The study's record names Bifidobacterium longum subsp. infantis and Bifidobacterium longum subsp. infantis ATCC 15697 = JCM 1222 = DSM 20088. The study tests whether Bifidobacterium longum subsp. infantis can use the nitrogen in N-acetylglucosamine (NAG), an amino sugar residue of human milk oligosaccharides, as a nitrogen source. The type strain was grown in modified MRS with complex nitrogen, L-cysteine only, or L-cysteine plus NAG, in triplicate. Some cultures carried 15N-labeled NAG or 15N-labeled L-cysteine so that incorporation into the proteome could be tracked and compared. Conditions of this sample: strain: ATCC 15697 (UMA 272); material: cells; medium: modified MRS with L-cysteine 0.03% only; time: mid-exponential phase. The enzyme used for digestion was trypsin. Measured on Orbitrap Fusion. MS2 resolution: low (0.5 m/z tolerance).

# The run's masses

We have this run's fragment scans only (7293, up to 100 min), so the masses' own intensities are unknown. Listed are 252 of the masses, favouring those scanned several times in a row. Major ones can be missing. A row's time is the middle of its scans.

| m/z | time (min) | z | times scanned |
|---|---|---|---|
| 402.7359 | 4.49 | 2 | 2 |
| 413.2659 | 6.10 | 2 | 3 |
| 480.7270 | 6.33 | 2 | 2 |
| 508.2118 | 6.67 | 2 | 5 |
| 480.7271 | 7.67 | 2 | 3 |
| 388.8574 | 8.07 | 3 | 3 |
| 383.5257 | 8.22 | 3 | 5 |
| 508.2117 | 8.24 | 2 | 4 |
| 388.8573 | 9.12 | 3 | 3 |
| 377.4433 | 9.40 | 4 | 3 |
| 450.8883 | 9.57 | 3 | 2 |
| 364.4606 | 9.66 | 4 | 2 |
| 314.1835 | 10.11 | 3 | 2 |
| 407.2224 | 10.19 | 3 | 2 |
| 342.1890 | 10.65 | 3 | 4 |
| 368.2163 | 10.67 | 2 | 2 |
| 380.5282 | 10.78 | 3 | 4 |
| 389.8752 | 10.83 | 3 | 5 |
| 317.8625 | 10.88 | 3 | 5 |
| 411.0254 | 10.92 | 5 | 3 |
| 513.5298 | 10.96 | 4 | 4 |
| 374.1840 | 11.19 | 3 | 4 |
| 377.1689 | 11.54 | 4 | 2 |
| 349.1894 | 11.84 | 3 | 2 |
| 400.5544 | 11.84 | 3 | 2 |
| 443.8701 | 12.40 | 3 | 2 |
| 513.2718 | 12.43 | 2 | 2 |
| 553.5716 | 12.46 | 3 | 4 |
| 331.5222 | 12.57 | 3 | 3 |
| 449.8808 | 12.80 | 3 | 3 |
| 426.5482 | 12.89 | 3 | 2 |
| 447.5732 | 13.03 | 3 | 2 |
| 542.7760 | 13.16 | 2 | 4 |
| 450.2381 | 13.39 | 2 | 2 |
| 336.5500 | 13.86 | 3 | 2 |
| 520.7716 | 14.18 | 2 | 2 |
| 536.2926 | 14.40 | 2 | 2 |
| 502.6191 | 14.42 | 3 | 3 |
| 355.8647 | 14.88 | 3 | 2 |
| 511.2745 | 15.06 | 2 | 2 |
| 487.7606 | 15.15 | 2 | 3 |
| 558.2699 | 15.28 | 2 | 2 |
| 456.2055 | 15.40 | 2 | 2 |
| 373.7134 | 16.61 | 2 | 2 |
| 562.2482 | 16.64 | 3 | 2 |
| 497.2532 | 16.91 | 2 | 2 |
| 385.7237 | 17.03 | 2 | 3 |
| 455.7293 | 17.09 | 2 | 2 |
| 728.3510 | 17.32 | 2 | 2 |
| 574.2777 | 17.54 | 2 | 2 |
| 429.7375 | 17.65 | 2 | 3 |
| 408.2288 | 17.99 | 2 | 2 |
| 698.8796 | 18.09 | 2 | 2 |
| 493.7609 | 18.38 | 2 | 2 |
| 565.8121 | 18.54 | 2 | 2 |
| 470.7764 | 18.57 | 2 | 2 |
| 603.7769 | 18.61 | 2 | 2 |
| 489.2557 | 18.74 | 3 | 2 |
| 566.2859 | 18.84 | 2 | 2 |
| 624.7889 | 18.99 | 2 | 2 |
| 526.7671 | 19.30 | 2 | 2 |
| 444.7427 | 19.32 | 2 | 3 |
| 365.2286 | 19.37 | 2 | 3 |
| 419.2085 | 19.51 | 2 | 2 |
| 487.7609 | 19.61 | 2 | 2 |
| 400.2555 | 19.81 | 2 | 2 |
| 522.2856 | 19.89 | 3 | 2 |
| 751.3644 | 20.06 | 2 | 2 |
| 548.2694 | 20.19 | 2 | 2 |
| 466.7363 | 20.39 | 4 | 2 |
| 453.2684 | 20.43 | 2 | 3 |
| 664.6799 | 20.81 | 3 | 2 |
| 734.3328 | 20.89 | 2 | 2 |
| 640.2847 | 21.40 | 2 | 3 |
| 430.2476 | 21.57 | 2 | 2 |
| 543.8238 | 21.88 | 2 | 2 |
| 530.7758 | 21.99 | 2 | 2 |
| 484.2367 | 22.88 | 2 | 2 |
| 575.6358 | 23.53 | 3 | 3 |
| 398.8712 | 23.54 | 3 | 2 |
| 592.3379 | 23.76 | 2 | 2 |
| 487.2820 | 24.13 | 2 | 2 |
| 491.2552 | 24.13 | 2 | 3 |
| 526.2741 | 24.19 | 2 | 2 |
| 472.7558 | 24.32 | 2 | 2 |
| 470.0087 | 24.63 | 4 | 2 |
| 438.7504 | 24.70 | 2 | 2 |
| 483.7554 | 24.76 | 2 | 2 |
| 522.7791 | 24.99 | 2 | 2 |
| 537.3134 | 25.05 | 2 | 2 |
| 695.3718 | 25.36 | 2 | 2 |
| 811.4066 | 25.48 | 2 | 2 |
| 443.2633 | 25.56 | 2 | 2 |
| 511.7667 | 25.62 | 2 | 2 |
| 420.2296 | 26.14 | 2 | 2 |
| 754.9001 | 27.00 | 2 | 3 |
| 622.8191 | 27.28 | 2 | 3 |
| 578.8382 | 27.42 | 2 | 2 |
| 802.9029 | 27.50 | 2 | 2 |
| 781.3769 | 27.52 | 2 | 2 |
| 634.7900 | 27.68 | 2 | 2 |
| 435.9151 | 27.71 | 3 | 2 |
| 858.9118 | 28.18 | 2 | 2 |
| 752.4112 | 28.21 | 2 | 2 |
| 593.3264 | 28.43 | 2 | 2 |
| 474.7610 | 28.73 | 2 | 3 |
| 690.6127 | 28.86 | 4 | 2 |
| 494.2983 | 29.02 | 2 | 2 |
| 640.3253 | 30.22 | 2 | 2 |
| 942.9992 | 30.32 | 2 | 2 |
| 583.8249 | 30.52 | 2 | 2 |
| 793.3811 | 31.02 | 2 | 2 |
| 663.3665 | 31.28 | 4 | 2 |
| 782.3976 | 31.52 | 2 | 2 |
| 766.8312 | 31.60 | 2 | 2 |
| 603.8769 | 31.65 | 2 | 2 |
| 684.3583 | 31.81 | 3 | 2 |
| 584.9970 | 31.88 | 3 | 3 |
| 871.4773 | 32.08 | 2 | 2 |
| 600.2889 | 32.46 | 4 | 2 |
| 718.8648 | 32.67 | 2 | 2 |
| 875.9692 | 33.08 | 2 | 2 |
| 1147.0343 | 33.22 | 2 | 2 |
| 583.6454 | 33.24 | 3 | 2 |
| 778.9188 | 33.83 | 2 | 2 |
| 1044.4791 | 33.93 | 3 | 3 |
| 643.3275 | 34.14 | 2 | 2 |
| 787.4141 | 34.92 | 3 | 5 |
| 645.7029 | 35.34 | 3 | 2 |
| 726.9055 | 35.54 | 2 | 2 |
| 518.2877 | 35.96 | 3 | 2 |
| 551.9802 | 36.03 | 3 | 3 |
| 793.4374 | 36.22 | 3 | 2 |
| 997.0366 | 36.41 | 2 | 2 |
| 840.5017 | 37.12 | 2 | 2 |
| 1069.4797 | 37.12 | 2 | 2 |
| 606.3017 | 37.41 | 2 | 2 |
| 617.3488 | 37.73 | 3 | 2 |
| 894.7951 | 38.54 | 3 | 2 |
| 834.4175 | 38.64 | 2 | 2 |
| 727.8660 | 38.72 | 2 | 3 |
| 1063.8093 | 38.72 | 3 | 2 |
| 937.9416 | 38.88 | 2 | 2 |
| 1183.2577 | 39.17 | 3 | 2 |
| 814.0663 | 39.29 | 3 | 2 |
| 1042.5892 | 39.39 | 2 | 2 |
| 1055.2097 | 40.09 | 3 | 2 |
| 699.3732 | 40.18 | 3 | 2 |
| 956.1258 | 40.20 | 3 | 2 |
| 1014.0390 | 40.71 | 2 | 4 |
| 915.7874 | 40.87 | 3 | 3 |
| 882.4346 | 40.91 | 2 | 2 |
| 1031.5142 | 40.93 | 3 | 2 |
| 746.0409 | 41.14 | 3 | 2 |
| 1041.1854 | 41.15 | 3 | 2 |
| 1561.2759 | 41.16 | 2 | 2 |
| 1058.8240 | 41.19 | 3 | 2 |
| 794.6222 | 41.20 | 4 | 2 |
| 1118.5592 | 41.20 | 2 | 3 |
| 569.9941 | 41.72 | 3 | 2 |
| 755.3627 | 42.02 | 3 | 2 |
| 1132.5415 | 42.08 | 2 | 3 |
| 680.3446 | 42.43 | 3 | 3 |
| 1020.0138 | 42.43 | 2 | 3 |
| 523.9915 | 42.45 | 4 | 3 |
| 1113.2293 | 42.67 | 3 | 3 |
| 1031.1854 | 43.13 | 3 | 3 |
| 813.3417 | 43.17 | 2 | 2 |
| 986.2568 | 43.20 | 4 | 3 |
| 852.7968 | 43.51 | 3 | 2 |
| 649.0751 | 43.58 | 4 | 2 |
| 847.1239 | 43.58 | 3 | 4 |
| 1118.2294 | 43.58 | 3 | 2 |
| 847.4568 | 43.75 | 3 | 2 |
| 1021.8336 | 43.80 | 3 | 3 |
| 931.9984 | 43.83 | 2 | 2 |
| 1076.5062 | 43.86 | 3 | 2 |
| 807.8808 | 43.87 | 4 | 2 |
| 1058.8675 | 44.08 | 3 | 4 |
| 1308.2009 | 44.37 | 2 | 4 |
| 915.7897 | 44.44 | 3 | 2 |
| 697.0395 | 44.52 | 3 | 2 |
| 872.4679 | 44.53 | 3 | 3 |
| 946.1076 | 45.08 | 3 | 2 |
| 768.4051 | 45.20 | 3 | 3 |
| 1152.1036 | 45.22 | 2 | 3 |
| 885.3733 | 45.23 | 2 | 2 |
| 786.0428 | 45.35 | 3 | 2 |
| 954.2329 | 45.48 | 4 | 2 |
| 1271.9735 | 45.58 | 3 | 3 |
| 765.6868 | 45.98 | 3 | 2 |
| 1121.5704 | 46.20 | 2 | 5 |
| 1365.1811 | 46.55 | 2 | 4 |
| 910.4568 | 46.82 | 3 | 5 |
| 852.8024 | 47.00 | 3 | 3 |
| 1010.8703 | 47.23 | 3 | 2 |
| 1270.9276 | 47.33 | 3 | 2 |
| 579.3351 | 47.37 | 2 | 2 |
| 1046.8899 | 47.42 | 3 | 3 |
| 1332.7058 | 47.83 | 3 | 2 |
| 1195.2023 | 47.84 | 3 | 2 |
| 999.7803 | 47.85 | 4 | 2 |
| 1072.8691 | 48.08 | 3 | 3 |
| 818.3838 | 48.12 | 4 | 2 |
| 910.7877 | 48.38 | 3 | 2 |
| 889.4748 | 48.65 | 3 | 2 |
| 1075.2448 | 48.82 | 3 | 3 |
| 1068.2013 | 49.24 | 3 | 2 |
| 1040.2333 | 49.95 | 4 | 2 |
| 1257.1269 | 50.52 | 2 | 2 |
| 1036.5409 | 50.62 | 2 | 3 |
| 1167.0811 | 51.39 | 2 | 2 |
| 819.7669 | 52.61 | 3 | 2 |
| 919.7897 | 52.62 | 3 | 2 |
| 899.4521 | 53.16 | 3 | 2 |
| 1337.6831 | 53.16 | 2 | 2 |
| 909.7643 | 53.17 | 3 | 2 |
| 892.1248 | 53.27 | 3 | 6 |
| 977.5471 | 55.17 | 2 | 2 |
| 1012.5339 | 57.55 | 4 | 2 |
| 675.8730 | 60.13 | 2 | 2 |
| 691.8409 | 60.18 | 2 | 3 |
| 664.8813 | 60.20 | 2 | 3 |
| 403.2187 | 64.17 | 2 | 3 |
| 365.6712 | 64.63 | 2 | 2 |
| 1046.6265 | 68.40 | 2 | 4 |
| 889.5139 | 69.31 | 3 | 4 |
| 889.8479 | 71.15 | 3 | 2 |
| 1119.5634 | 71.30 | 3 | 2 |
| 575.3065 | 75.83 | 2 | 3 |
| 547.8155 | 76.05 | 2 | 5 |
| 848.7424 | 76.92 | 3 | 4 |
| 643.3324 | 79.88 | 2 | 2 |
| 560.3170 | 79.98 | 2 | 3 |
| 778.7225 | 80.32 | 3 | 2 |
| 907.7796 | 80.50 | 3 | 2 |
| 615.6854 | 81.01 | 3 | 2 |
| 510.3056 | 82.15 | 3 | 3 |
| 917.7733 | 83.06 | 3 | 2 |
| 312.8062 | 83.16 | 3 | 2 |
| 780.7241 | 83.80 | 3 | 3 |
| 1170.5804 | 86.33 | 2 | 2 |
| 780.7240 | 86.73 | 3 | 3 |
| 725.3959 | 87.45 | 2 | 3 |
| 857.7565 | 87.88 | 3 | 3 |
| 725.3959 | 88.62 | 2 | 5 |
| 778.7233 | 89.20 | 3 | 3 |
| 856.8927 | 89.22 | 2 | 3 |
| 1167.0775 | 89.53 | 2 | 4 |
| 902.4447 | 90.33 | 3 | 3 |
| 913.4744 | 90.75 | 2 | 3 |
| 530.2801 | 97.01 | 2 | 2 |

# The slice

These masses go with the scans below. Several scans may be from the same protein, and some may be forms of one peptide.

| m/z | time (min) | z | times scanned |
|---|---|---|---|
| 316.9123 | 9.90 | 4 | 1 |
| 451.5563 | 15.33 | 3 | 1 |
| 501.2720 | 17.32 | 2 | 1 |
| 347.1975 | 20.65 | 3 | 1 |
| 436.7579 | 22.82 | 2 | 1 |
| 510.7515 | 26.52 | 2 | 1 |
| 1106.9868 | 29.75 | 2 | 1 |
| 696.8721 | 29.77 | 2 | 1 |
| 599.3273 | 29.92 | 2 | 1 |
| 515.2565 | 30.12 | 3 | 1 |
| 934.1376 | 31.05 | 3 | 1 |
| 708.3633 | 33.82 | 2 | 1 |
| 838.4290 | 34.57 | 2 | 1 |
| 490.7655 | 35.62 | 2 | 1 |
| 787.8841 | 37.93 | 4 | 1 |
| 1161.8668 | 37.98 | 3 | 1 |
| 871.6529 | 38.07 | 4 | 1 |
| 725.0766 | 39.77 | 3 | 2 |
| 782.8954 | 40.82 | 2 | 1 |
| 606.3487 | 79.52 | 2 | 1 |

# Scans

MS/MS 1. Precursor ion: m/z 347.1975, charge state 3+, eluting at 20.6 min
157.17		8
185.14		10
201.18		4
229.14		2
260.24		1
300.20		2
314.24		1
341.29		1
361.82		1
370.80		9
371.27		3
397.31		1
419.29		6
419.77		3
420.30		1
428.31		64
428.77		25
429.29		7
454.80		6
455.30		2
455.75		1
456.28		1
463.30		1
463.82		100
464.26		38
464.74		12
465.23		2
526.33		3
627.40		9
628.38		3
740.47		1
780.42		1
Annotated peaks: 157.17: a2; 185.14: b2; 300.20: b3; 370.80: y6(2+); 419.29: y7-H2O(2+); 428.31: y7(2+); 454.80: y8-H2O(2+); 463.82: y8(2+); 526.33: y4; 627.40: y5; 628.38: y5 iso1; 740.47: y6; 780.42: b7
Proposed peptides:
- IADLTEHLK (near certain, 99%)
Protein: Small ribosomal subunit protein uS15 (rpsO, B7GNH3)

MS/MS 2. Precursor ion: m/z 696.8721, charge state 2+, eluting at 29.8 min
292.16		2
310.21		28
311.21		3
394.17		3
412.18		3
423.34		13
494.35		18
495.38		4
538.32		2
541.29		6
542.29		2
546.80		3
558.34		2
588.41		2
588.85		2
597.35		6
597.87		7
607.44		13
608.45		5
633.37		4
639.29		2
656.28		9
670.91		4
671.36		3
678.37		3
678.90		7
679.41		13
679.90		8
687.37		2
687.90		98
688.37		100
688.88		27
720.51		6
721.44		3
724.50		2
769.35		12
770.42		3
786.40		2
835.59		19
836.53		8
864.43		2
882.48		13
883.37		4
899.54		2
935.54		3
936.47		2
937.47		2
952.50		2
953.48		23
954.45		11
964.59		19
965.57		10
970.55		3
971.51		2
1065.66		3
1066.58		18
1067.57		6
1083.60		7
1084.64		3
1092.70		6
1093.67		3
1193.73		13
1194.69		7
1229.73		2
Annotated peaks: 292.16: y2-H2O; 310.21: y2; 412.18: b4-NH3; 423.34: y3; 494.35: y4; 495.38: y4 iso1; 541.29: b5-NH3; 542.29: b5-NH3 iso1; 546.80: y9(2+); 558.34: b5; 597.35: y10(2+); 607.44: y5; 608.45: y5 iso1; 656.28: b6-NH3; 687.90: precursor-H2O(2+); 720.51: y6; 721.44: y6 iso1; 769.35: b7-NH3; 770.42: b7-NH3 iso1; 786.40: b7; 835.59: y7; 836.53: y7 iso1; 882.48: b8-NH3; 883.37: b8-NH3 iso1; 899.54: b8; 952.50: b9-H2O; 953.48: b9-NH3; 954.45: b9-NH3 iso1; 964.59: y8; 965.57: y8 iso1; 970.55: b9; 971.51: b9 iso1; 1065.66: b10-H2O; 1066.58: b10-NH3; 1067.57: b10-NH3 iso1; 1083.60: b10; 1084.64: b10 iso1; 1092.70: y9; 1093.67: y9 iso1; 1193.73: y10; 1194.69: y10 iso1; 1229.73: b11-NH3
Proposed peptides:
- QATQEDILAIYK (near certain, 99%)
Protein: Lactaldehyde reductase (Blon_0540, B7GP41)

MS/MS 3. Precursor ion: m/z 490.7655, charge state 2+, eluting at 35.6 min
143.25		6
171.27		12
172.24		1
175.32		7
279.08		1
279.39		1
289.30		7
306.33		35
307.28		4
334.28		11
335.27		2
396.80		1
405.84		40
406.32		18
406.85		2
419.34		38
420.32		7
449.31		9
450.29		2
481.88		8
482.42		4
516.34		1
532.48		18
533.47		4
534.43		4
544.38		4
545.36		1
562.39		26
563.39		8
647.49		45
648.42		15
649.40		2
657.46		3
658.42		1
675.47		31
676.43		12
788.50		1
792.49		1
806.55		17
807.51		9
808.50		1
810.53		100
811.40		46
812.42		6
Annotated peaks: 143.25: a2; 171.27: b2; 175.32: y1; 289.30: y2-NH3; 306.33: a3 or y2; 334.28: b3; 405.84: y6(2+); 419.34: y3; 420.32: y3 iso1; 449.31: b4; 450.29: b4 iso1; 481.88: precursor-H2O(2+); 532.48: y4; 533.47: y4 iso1; 544.38: b5-H2O; 545.36: b5-H2O iso1; 562.39: b5; 563.39: b5 iso1; 647.49: y5; 648.42: y5 iso1; 657.46: b6-H2O; 658.42: b6-H2O iso1; 675.47: b6; 676.43: b6 iso1; 788.50: b7-H2O; 806.55: b7; 807.51: b7 iso1; 810.53: y6; 811.40: y6 iso1
Proposed peptides:
- GLYDLLMR (near certain, 99%)
Protein: Beta-glucosidase (Blon_1905, B7GU31)

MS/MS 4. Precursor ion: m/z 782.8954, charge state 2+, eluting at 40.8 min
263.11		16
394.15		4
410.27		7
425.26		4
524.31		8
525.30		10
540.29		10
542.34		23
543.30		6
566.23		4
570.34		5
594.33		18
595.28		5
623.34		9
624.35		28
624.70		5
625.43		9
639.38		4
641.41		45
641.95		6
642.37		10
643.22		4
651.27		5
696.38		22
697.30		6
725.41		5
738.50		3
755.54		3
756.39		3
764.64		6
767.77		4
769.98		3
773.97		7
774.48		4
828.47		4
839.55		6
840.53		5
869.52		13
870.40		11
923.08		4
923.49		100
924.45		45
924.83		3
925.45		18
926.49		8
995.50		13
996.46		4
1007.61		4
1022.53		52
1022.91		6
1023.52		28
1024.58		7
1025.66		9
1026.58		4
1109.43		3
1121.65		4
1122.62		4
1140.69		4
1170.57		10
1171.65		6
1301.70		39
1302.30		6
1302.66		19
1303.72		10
Annotated peaks: 425.26: y3; 540.29: y4; 542.34: a5; 570.34: b5; 623.34: b6-H2O; 624.35: b6-NH3; 639.38: y5; 641.41: b6; 696.38: y6; 697.30: y6 iso1; 725.41: y13(2+); 738.50: b7-H2O; 756.39: b7; 773.97: precursor-H2O(2+); 869.52: b8; 924.45: y8; 995.50: y9; 996.46: y9 iso1; 1007.61: b10-H2O; 1025.66: b10; 1026.58: b10 iso1; 1140.69: b11
Proposed peptides:
- DIDLLADLGVDSYR (near certain, 99%)
Protein: Beta-glucosidase (Blon_1905, B7GU31)

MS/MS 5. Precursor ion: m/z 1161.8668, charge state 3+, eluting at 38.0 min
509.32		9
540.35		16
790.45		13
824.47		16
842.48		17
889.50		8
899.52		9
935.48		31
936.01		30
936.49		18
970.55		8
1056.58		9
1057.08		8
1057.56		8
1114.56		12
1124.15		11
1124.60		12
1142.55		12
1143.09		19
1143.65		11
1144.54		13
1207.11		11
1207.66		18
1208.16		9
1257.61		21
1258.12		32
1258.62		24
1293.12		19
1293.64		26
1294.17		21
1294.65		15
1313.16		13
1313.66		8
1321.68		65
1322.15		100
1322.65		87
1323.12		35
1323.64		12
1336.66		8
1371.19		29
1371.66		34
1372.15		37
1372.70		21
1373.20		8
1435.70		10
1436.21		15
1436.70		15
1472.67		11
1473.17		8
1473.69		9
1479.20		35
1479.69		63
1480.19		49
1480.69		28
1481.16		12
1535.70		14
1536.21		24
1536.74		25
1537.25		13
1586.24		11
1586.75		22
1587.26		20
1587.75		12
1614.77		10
Annotated peaks: 509.32: b5-H2O; 540.35: y5; 790.45: y7; 824.47: b8-H2O; 842.48: b8; 889.50: y8; 899.52: b9; 935.48: y17(2+); 970.55: b10; 1056.58: y19(2+); 1124.15: y32(3+); 1142.55: y21(2+); 1207.11: y22(2+); 1257.61: b13 or y23(2+); 1293.12: y24(2+); 1321.68: y25(2+); 1336.66: y12; 1371.19: y26(2+); 1435.70: y27(2+); 1472.67: b28(2+); 1479.20: y28(2+); 1535.70: y29(2+); 1586.24: y30(2+); 1614.77: b16
Proposed peptides:
- NPTTISEVGATEGDLEPLAHDAFNDVC[+45.9877]TPGNPR (very likely, 90%)
Protein: Lactaldehyde reductase (Blon_0540, B7GP41)

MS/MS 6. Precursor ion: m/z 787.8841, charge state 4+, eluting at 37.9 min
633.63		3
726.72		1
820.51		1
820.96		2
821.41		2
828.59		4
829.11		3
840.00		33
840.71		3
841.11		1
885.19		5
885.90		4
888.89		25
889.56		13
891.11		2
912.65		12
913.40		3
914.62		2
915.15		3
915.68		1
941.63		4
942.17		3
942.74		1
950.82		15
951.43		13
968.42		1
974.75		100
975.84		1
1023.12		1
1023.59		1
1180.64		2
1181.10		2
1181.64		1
Annotated peaks: 888.89: y24(3+); 941.63: y17(2+); 950.82: y26(3+)
Proposed peptides:
- DIADAFGVEDAYTGDLETVREEAVQAVHK (very likely, 90%)
Protein: Lactaldehyde reductase (Blon_0540, B7GP41)

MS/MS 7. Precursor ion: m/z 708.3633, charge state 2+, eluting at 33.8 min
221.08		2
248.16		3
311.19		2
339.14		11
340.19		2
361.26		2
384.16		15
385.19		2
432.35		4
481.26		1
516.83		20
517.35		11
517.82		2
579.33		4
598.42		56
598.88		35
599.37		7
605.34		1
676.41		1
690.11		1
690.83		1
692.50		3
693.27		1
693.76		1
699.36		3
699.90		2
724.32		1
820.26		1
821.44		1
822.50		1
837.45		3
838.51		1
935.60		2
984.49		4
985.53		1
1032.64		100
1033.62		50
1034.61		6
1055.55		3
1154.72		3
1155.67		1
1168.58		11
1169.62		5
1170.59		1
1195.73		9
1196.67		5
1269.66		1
Annotated peaks: 248.16: y2; 361.26: y3; 384.16: b3; 385.19: b3 iso1; 432.35: y4; 481.26: b4; 516.83: y9(2+); 579.33: y5; 598.42: y10(2+); 692.50: y6; 699.36: precursor-H2O(2+); 724.32: b6; 837.45: b7; 838.51: b7 iso1; 935.60: y8; 984.49: b8; 985.53: b8 iso1; 1032.64: y9; 1033.62: y9 iso1; 1055.55: b9; 1168.58: b10; 1169.62: b10 iso1; 1195.73: y10; 1196.67: y10 iso1; 1269.66: b11
Proposed peptides:
- GYYPNELFAITK (near certain, 99%)
Protein: Beta-glucosidase (Blon_1905, B7GU31)

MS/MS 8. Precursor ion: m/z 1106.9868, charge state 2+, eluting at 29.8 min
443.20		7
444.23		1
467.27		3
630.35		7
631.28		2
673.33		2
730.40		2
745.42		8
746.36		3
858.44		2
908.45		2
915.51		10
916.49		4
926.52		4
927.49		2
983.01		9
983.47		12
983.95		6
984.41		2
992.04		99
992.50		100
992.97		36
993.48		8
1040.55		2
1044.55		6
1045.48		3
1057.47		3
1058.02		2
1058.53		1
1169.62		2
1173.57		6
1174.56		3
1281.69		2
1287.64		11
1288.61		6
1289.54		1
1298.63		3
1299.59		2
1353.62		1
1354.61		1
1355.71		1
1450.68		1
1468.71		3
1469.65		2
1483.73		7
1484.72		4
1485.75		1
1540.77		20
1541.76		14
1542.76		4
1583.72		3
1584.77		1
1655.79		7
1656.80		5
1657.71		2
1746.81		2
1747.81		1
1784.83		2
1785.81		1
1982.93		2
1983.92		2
Annotated peaks: 467.27: y3; 630.35: y4; 631.28: y4 iso1; 673.33: b6; 730.40: b7; 745.42: y5; 746.36: y5 iso1; 858.44: y6; 908.45: b9-H2O; 915.51: y7; 916.49: y7 iso1; 926.52: b9; 927.49: b9 iso1; 983.01: y17-H2O(2+); 992.04: y17(2+); 1040.55: b10; 1044.55: y8; 1045.48: y8 iso1; 1057.47: y18(2+); 1169.62: b11; 1173.57: y9; 1174.56: y9 iso1; 1287.64: y10; 1288.61: y10 iso1; 1298.63: b12; 1299.59: b12 iso1; 1450.68: b14-H2O; 1468.71: b14; 1469.65: b14 iso1; 1483.73: y12; 1484.72: y12 iso1; 1540.77: y13; 1541.76: y13 iso1; 1583.72: b15; 1584.77: b15 iso1; 1655.79: y14; 1656.80: y14 iso1; 1746.81: b16; 1747.81: b16 iso1
Proposed peptides:
- VMPTEDGPVNEEGLDYYER (near certain, 99%)
Protein: Beta-glucosidase (Blon_1905, B7GU31)

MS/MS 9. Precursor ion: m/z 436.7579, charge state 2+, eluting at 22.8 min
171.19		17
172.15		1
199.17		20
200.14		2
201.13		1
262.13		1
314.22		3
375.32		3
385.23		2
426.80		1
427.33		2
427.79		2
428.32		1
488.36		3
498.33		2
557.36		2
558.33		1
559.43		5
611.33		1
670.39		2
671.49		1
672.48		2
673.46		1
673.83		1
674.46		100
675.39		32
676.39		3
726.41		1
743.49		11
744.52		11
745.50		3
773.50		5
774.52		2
Annotated peaks: 171.19: a2; 199.17: b2; 314.22: b3; 375.32: y3; 385.23: b4; 427.79: precursor-H2O(2+); 488.36: y4; 498.33: b5; 559.43: y5; 674.46: y6; 675.39: y6 iso1; 726.41: b7; 773.50: y7; 774.52: y7 iso1
Proposed peptides:
- VVDALLDK (near certain, 99%)
Protein: Beta-glucosidase (Blon_1905, B7GU31)

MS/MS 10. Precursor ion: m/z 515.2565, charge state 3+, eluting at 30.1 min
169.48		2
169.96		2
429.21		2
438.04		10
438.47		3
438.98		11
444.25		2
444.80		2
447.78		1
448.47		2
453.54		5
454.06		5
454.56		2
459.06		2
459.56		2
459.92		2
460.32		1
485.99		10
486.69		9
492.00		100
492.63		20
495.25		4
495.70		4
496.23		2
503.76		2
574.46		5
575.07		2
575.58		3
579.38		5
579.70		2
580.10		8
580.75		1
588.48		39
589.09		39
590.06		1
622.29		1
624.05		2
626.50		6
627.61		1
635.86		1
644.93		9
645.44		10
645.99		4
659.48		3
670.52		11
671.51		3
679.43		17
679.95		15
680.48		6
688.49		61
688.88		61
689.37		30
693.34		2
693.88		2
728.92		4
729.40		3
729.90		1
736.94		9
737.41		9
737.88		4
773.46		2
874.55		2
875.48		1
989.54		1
Annotated peaks: 438.04: y8(2+); 486.69: y9-NH3(2+) or y9-H2O(2+); 492.00: y13(3+); 495.25: y9(2+); 579.38: y10-H2O(2+); 588.48: y10(2+); 626.50: y6; 627.61: y6 iso1; 644.93: y11(2+); 670.52: b6; 671.51: b6 iso1; 679.43: y12-H2O(2+); 688.49: y12(2+); 736.94: y13(2+); 773.46: y7
Proposed peptides:
- APSIWDTFSHTPGK (near certain, 99%)
Protein: Beta-glucosidase (Blon_1905, B7GU31)

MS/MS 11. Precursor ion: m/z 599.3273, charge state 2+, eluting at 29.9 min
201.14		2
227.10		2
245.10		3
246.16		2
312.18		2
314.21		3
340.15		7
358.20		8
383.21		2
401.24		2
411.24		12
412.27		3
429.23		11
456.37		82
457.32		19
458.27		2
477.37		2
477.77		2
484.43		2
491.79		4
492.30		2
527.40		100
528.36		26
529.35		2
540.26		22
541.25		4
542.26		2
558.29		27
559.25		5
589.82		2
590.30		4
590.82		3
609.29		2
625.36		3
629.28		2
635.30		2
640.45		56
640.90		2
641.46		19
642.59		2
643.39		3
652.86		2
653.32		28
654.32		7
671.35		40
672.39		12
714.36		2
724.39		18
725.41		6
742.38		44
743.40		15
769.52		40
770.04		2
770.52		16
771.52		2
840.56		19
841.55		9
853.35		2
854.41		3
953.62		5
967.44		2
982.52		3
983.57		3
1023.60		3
Annotated peaks: 227.10: b2-H2O; 245.10: b2; 340.15: b3-H2O; 358.20: b3; 401.24: a4; 411.24: b4-H2O; 412.27: b4-H2O iso1; 429.23: b4; 456.37: y4; 457.32: y4 iso1; 477.37: y9(2+); 527.40: y5; 528.36: y5 iso1; 540.26: b5-H2O; 541.25: b5-H2O iso1; 558.29: b5; 559.25: b5 iso1; 640.45: y6; 643.39: a6; 653.32: b6-H2O; 654.32: b6-H2O iso1; 671.35: b6; 672.39: b6 iso1; 714.36: a7; 724.39: b7-H2O; 725.41: b7-H2O iso1; 742.38: b7; 743.40: b7 iso1; 769.52: y7; 840.56: y8; 841.55: y8 iso1; 953.62: y9; 1023.60: b10
Proposed peptides:
- EDLAEIAPLAR (near certain, 99%)
Protein: Phosphoribosylaminoimidazole-succinocarboxamide synthase (purC, B7GU64)

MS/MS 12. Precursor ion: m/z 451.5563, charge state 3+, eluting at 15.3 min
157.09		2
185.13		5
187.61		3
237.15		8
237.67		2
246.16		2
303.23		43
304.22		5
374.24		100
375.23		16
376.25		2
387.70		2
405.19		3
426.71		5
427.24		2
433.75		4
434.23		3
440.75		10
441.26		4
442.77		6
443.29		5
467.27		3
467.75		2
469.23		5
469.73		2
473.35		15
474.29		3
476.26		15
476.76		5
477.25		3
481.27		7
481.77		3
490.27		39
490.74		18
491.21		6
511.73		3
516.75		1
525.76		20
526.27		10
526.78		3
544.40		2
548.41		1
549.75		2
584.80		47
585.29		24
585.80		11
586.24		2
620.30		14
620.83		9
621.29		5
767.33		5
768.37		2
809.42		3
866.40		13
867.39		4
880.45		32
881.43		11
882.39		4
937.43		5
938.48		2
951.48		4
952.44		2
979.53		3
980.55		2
Annotated peaks: 185.13: b2; 187.61: y4(2+); 237.15: y5(2+); 303.23: y3; 374.24: y4; 375.23: y4 iso1; 387.70: y8(2+); 405.19: b8(2+); 440.75: b9(2+); 473.35: y5; 474.29: y5 iso1; 490.27: b10(2+); 525.76: b11(2+); 584.80: y12(2+); 620.30: y13(2+); 809.42: b8; 880.45: b9; 881.43: b9 iso1; 979.53: b10; 980.55: b10 iso1
Proposed peptides:
- IAAAHDDDAVAGAR (near certain, 99%)
Protein: Proline iminopeptidase (Blon_1691, B7GST7)

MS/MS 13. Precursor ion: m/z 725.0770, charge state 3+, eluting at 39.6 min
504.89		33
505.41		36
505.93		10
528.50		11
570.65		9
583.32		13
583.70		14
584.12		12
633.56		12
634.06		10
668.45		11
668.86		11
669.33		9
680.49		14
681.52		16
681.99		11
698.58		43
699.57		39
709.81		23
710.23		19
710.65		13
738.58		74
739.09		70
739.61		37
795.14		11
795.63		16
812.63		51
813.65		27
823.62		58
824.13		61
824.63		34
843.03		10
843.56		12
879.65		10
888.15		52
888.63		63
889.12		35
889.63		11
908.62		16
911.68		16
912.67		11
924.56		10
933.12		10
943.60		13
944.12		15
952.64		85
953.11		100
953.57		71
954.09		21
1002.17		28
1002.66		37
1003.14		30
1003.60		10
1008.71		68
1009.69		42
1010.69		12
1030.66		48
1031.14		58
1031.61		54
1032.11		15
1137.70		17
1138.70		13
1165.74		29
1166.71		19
Annotated peaks: 528.50: b5; 570.65: y4; 583.70: b11(2+); 633.56: y10(2+); 680.49: b7-H2O; 698.58: b7; 795.14: y13(2+); 812.63: y6; 813.65: y6 iso1; 823.62: y14(2+); 888.15: y15(2+); 908.62: b9; 911.68: y7; 912.67: y7 iso1; 952.64: y16(2+); 1002.17: y17(2+); 1008.71: y8; 1009.69: y8 iso1; 1030.66: y18(2+); 1137.70: y9; 1138.70: y9 iso1; 1165.74: b11; 1166.71: b11 iso1
Proposed peptides:
- LGVEEGLPLKEPVLEYFLK (near certain, 99%)
Protein: Phosphoribosylaminoimidazole-succinocarboxamide synthase (purC, B7GU64)

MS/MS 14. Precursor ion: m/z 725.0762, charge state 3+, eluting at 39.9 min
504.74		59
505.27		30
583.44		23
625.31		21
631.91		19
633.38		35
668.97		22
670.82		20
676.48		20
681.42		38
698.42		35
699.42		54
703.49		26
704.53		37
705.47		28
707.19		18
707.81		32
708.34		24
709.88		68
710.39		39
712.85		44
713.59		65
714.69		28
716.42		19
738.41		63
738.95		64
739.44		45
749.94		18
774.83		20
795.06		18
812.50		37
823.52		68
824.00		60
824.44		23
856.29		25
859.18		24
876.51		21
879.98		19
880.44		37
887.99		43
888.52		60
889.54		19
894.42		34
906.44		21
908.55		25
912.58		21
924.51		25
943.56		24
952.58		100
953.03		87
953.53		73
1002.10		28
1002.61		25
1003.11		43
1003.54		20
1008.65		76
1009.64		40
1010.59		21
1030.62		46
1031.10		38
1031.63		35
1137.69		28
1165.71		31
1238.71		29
The same precursor as scan 13 and at about the same time. Shared peaks include scan 13's y9, y10(2+), y13(2+), y14(2+), y15(2+), y16(2+), y17(2+) and y18(2+).
Annotated peaks: 583.44: b11(2+); 631.91: b12(2+); 633.38: y10(2+); 681.42: b13(2+); 698.42: b7; 699.42: y5; 738.41: y12(2+) or b14(2+); 795.06: y13(2+); 812.50: y6; 823.52: y14(2+); 887.99: y15(2+); 908.55: b9; 952.58: y16(2+); 1002.10: y17(2+); 1008.65: y8; 1009.64: y8 iso1; 1030.62: y18(2+); 1137.69: y9; 1165.71: b11
Proposed peptides:
- LGVEEGLPLKEPVLEYFLK (near certain, 99%)
Protein: Phosphoribosylaminoimidazole-succinocarboxamide synthase (purC, B7GU64)

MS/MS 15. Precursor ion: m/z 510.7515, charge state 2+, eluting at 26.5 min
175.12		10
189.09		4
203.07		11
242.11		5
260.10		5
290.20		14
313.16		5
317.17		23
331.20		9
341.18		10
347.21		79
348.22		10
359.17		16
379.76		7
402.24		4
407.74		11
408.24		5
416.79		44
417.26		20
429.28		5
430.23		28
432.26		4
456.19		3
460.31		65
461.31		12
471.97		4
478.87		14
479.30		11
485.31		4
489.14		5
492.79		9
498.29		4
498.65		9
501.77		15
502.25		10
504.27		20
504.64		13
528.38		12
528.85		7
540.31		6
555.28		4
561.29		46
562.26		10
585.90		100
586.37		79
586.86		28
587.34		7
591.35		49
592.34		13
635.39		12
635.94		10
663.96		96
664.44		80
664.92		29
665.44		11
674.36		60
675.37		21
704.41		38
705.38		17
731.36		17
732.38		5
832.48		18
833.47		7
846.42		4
Annotated peaks: 175.12: y1; 189.09: b2; 290.20: y2; 317.17: b3; 347.21: y3; 402.24: a4; 416.79: y7(2+); 430.23: b4; 460.31: y4; 461.31: y4 iso1; 501.77: precursor-H2O(2+); 561.29: b5; 562.26: b5 iso1; 591.35: y5; 592.34: y5 iso1; 674.36: b6; 675.37: b6 iso1; 704.41: y6; 705.38: y6 iso1; 731.36: b7; 732.38: b7 iso1; 832.48: y7; 833.47: y7 iso1; 846.42: b8
Proposed peptides:
- GMQLMIGDR (near certain, 99%)
Protein: Small ribosomal subunit protein uS15 (rpsO, B7GNH3)

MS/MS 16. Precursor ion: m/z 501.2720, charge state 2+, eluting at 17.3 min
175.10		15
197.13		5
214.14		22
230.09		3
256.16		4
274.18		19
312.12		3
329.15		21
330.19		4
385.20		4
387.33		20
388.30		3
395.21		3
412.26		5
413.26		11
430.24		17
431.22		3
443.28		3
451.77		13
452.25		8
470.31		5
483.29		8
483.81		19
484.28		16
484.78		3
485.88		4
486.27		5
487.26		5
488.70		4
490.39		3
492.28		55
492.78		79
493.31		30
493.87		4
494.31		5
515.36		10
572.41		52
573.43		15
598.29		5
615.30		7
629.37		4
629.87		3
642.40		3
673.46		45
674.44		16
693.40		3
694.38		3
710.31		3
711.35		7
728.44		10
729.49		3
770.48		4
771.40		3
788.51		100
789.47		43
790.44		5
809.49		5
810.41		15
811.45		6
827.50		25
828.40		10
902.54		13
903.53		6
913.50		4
Annotated peaks: 175.10: y1; 197.13: b2-NH3; 214.14: b2; 256.16: y2-H2O; 274.18: y2; 312.12: b3-NH3; 329.15: b3; 387.33: y3; 388.30: y3 iso1; 412.26: b4-H2O; 413.26: b4-NH3; 430.24: b4; 431.22: b4 iso1; 451.77: y8(2+); 470.31: b5-NH3; 487.26: b5; 492.28: precursor-H2O(2+); 515.36: y4; 572.41: y5; 573.43: y5 iso1; 598.29: b6-NH3; 615.30: b6; 673.46: y6; 674.44: y6 iso1; 710.31: b7-H2O; 711.35: b7-NH3; 728.44: b7; 729.49: b7 iso1; 770.48: y7-H2O; 788.51: y7; 789.47: y7 iso1; 809.49: b8-H2O; 810.41: b8-NH3; 811.45: b8-NH3 iso1; 827.50: b8; 828.40: b8 iso1; 902.54: y8; 903.53: y8 iso1
Proposed peptides:
- VNDTGQLVR (near certain, 99%)
Protein: Phosphoribosylaminoimidazole-succinocarboxamide synthase (purC, B7GU64)

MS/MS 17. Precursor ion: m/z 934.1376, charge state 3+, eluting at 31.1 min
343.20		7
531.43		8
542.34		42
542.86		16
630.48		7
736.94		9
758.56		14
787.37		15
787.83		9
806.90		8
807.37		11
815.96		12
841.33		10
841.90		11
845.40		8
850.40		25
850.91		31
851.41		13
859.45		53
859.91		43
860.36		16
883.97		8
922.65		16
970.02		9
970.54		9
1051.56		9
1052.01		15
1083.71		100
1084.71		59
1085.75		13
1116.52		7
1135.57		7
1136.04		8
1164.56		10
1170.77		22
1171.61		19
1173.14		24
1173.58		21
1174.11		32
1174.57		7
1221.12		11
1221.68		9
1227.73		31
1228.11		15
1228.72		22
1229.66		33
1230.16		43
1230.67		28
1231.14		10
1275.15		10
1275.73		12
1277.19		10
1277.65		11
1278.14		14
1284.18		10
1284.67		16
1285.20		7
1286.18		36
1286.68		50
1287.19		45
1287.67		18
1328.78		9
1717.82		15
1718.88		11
Annotated peaks: 343.20: b3; 531.43: y5; 542.34: y10(2+) or a5; 630.48: y6; 736.94: b13(2+); 758.56: y7; 787.37: b14(2+); 845.40: b7-NH3; 850.40: b16-H2O(2+); 859.45: b16(2+); 883.97: y17(2+); 970.02: y19(2+); 1052.01: y20(2+); 1083.71: y10; 1084.71: y10 iso1; 1116.52: y21(2+); 1135.57: b21(2+); 1170.77: y11; 1173.14: y22(2+); 1227.73: y12; 1229.66: y23(2+); 1275.15: b24-H2O(2+); 1277.19: y24-H2O(2+); 1284.18: b24(2+); 1286.18: y24(2+); 1328.78: y13; 1717.82: b16; 1718.88: b16 iso1
Proposed peptides:
- TQIINEYATHEGDTGSPEVQVALLSK (near certain, 99%)
Protein: Small ribosomal subunit protein uS15 (rpsO, B7GNH3)

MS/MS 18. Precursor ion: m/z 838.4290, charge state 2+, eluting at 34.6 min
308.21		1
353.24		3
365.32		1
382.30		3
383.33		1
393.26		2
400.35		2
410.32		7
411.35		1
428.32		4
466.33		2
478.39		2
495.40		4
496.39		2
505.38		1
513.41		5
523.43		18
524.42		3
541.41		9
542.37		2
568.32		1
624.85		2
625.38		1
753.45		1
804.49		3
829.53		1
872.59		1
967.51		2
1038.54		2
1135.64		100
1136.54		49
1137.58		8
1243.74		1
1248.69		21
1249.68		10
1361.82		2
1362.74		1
Annotated peaks: 410.32: b5-H2O; 411.35: b5-H2O iso1; 428.32: b5; 513.41: a6; 523.43: b6-H2O; 541.41: b6; 542.37: b6 iso1; 804.49: y6; 872.59: b9; 967.51: y7; 1135.64: y9; 1136.54: y9 iso1; 1243.74: b12; 1248.69: y10; 1249.68: y10 iso1; 1361.82: y11; 1362.74: y11 iso1
Proposed peptides:
- GLGSIIPAYEEIEER (near certain, 99%)
Protein: Phosphoribosylaminoimidazole-succinocarboxamide synthase (purC, B7GU64)

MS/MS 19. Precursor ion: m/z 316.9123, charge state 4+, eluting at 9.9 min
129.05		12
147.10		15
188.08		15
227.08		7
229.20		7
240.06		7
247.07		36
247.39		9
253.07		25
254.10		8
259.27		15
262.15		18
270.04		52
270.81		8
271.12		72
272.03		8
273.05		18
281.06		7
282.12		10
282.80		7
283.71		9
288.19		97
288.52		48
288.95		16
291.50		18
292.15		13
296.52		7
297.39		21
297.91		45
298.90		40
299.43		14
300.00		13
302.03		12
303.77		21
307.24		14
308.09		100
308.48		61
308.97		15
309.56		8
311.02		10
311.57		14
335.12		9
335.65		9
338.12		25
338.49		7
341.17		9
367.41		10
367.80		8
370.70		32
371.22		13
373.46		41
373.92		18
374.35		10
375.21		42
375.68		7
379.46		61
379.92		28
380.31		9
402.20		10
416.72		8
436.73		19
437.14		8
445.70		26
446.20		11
Annotated peaks: 147.10: y1; 253.07: b2; 262.15: y2; 370.70: y6(2+); 375.21: y3; 445.70: b8(2+)
Proposed peptides:
- DHSGKVEHLDK (near certain, 98%)
Protein: Phosphoribosylaminoimidazole-succinocarboxamide synthase (purC, B7GU64)

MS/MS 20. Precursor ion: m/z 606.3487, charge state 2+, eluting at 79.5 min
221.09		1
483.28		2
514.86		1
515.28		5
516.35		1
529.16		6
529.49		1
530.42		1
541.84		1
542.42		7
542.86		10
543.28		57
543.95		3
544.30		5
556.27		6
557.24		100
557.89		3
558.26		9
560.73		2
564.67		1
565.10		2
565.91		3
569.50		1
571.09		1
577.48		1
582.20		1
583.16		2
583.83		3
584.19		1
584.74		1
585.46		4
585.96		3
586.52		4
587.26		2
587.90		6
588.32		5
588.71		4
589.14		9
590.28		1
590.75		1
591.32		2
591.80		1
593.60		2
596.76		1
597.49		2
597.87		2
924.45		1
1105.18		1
Annotated peaks: none made
Proposed peptides: not identified

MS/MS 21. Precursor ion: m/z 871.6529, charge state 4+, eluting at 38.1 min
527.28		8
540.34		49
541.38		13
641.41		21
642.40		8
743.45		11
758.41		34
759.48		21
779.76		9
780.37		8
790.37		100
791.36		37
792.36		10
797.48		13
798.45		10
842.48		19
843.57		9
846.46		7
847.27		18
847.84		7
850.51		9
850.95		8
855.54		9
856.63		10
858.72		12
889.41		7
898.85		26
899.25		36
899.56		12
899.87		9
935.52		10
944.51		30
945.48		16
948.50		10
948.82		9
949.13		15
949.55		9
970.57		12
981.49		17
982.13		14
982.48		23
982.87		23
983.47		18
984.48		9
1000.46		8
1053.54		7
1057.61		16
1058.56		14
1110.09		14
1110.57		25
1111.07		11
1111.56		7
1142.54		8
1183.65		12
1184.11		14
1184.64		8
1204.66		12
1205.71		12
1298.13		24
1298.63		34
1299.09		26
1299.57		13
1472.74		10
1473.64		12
The same neutral mass as scan 5, in a different charge state and at about the same time. The peaks in common include scan 5's b9, b10, b28(2+), y5, y7, y8, y17(2+) and y21(2+).
Annotated peaks: 527.28: b5; 540.34: y5; 541.38: y5 iso1; 641.41: y6; 642.40: y6 iso1; 790.37: y7; 791.36: y7 iso1; 842.48: b8; 843.57: b8 iso1; 856.63: b17(2+); 889.41: y8; 899.56: b9; 935.52: y17(2+); 948.50: b19(2+); 970.57: b10; 1053.54: b11-H2O; 1110.09: b22(2+); 1142.54: y21(2+); 1183.65: b23(2+) or b12-NH3; 1298.13: b25(2+); 1472.74: b28(2+)
Proposed peptides:
- NPTTISEVGATEGDLEPLAHDAFNDVC[+45.9877]TPGNPR (very likely, 90%)
Protein: Lactaldehyde reductase (Blon_0540, B7GP41)

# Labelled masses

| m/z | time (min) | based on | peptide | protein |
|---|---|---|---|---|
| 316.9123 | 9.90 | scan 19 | DHSGKVEHLDK | purC |
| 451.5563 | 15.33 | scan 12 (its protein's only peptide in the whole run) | IAAAHDDDAVAGAR | Proline iminopeptidase (B7GST7) (rests on one peptide) |
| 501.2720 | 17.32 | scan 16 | VNDTGQLVR | purC |
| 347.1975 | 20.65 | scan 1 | IADLTEHLK | rpsO |
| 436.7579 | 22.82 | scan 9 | VVDALLDK | Beta-glucosidase (B7GU31) |
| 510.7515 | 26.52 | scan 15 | GMQLMIGDR | rpsO |
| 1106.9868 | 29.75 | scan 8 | VMPTEDGPVNEEGLDYYER | Beta-glucosidase (B7GU31) |
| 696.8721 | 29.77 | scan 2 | QATQEDILAIYK | Lactaldehyde reductase (B7GP41) |
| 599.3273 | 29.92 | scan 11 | EDLAEIAPLAR | purC |
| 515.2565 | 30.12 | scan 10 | APSIWDTFSHTPGK | Beta-glucosidase (B7GU31) |
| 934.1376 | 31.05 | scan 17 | TQIINEYATHEGDTGSPEVQVALLSK | rpsO |
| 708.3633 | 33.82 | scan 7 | GYYPNELFAITK | Beta-glucosidase (B7GU31) |
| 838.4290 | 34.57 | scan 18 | GLGSIIPAYEEIEER | purC |
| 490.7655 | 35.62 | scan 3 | GLYDLLMR | Beta-glucosidase (B7GU31) |
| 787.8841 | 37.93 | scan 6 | DIADAFGVEDAYTGDLETVREEAVQAVHK | Lactaldehyde reductase (B7GP41) |
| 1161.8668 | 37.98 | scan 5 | NPTTISEVGATEGDLEPLAHDAFNDVC[+45.9877]TPGNPR | Lactaldehyde reductase (B7GP41) |
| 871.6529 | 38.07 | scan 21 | NPTTISEVGATEGDLEPLAHDAFNDVC[+45.9877]TPGNPR | Lactaldehyde reductase (B7GP41) |
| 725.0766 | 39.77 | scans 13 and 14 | LGVEEGLPLKEPVLEYFLK | purC |
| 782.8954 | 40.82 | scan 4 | DIDLLADLGVDSYR | Beta-glucosidase (B7GU31) |
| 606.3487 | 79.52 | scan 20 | unknown | - |

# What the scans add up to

- Scans 1, 15 and 17: 3 peptides of Small ribosomal subunit protein uS15 (rpsO, B7GNH3). These scans cover residues 9-34, 36-44 and 55-63 of its 89 residues.
- Scans 2, 5, 6 and 21: 3 peptides of Lactaldehyde reductase (Blon_0540, B7GP41). These scans cover residues 301-329 and 336-380 of its 383 residues.
- Scans 3, 4, 7, 8, 9 and 10: 6 peptides of Beta-glucosidase (Blon_1905, B7GU31). These scans cover residues 30-43, 63-76, 84-110, 251-262 and 338-345 of its 423 residues.
- Scans 11, 13, 14, 16, 18 and 19: 5 peptides of Phosphoribosylaminoimidazole-succinocarboxamide synthase (purC, B7GU64). These scans cover residues 74-82, 105-123, 146-156, 206-216 and 222-236 of its 250 residues.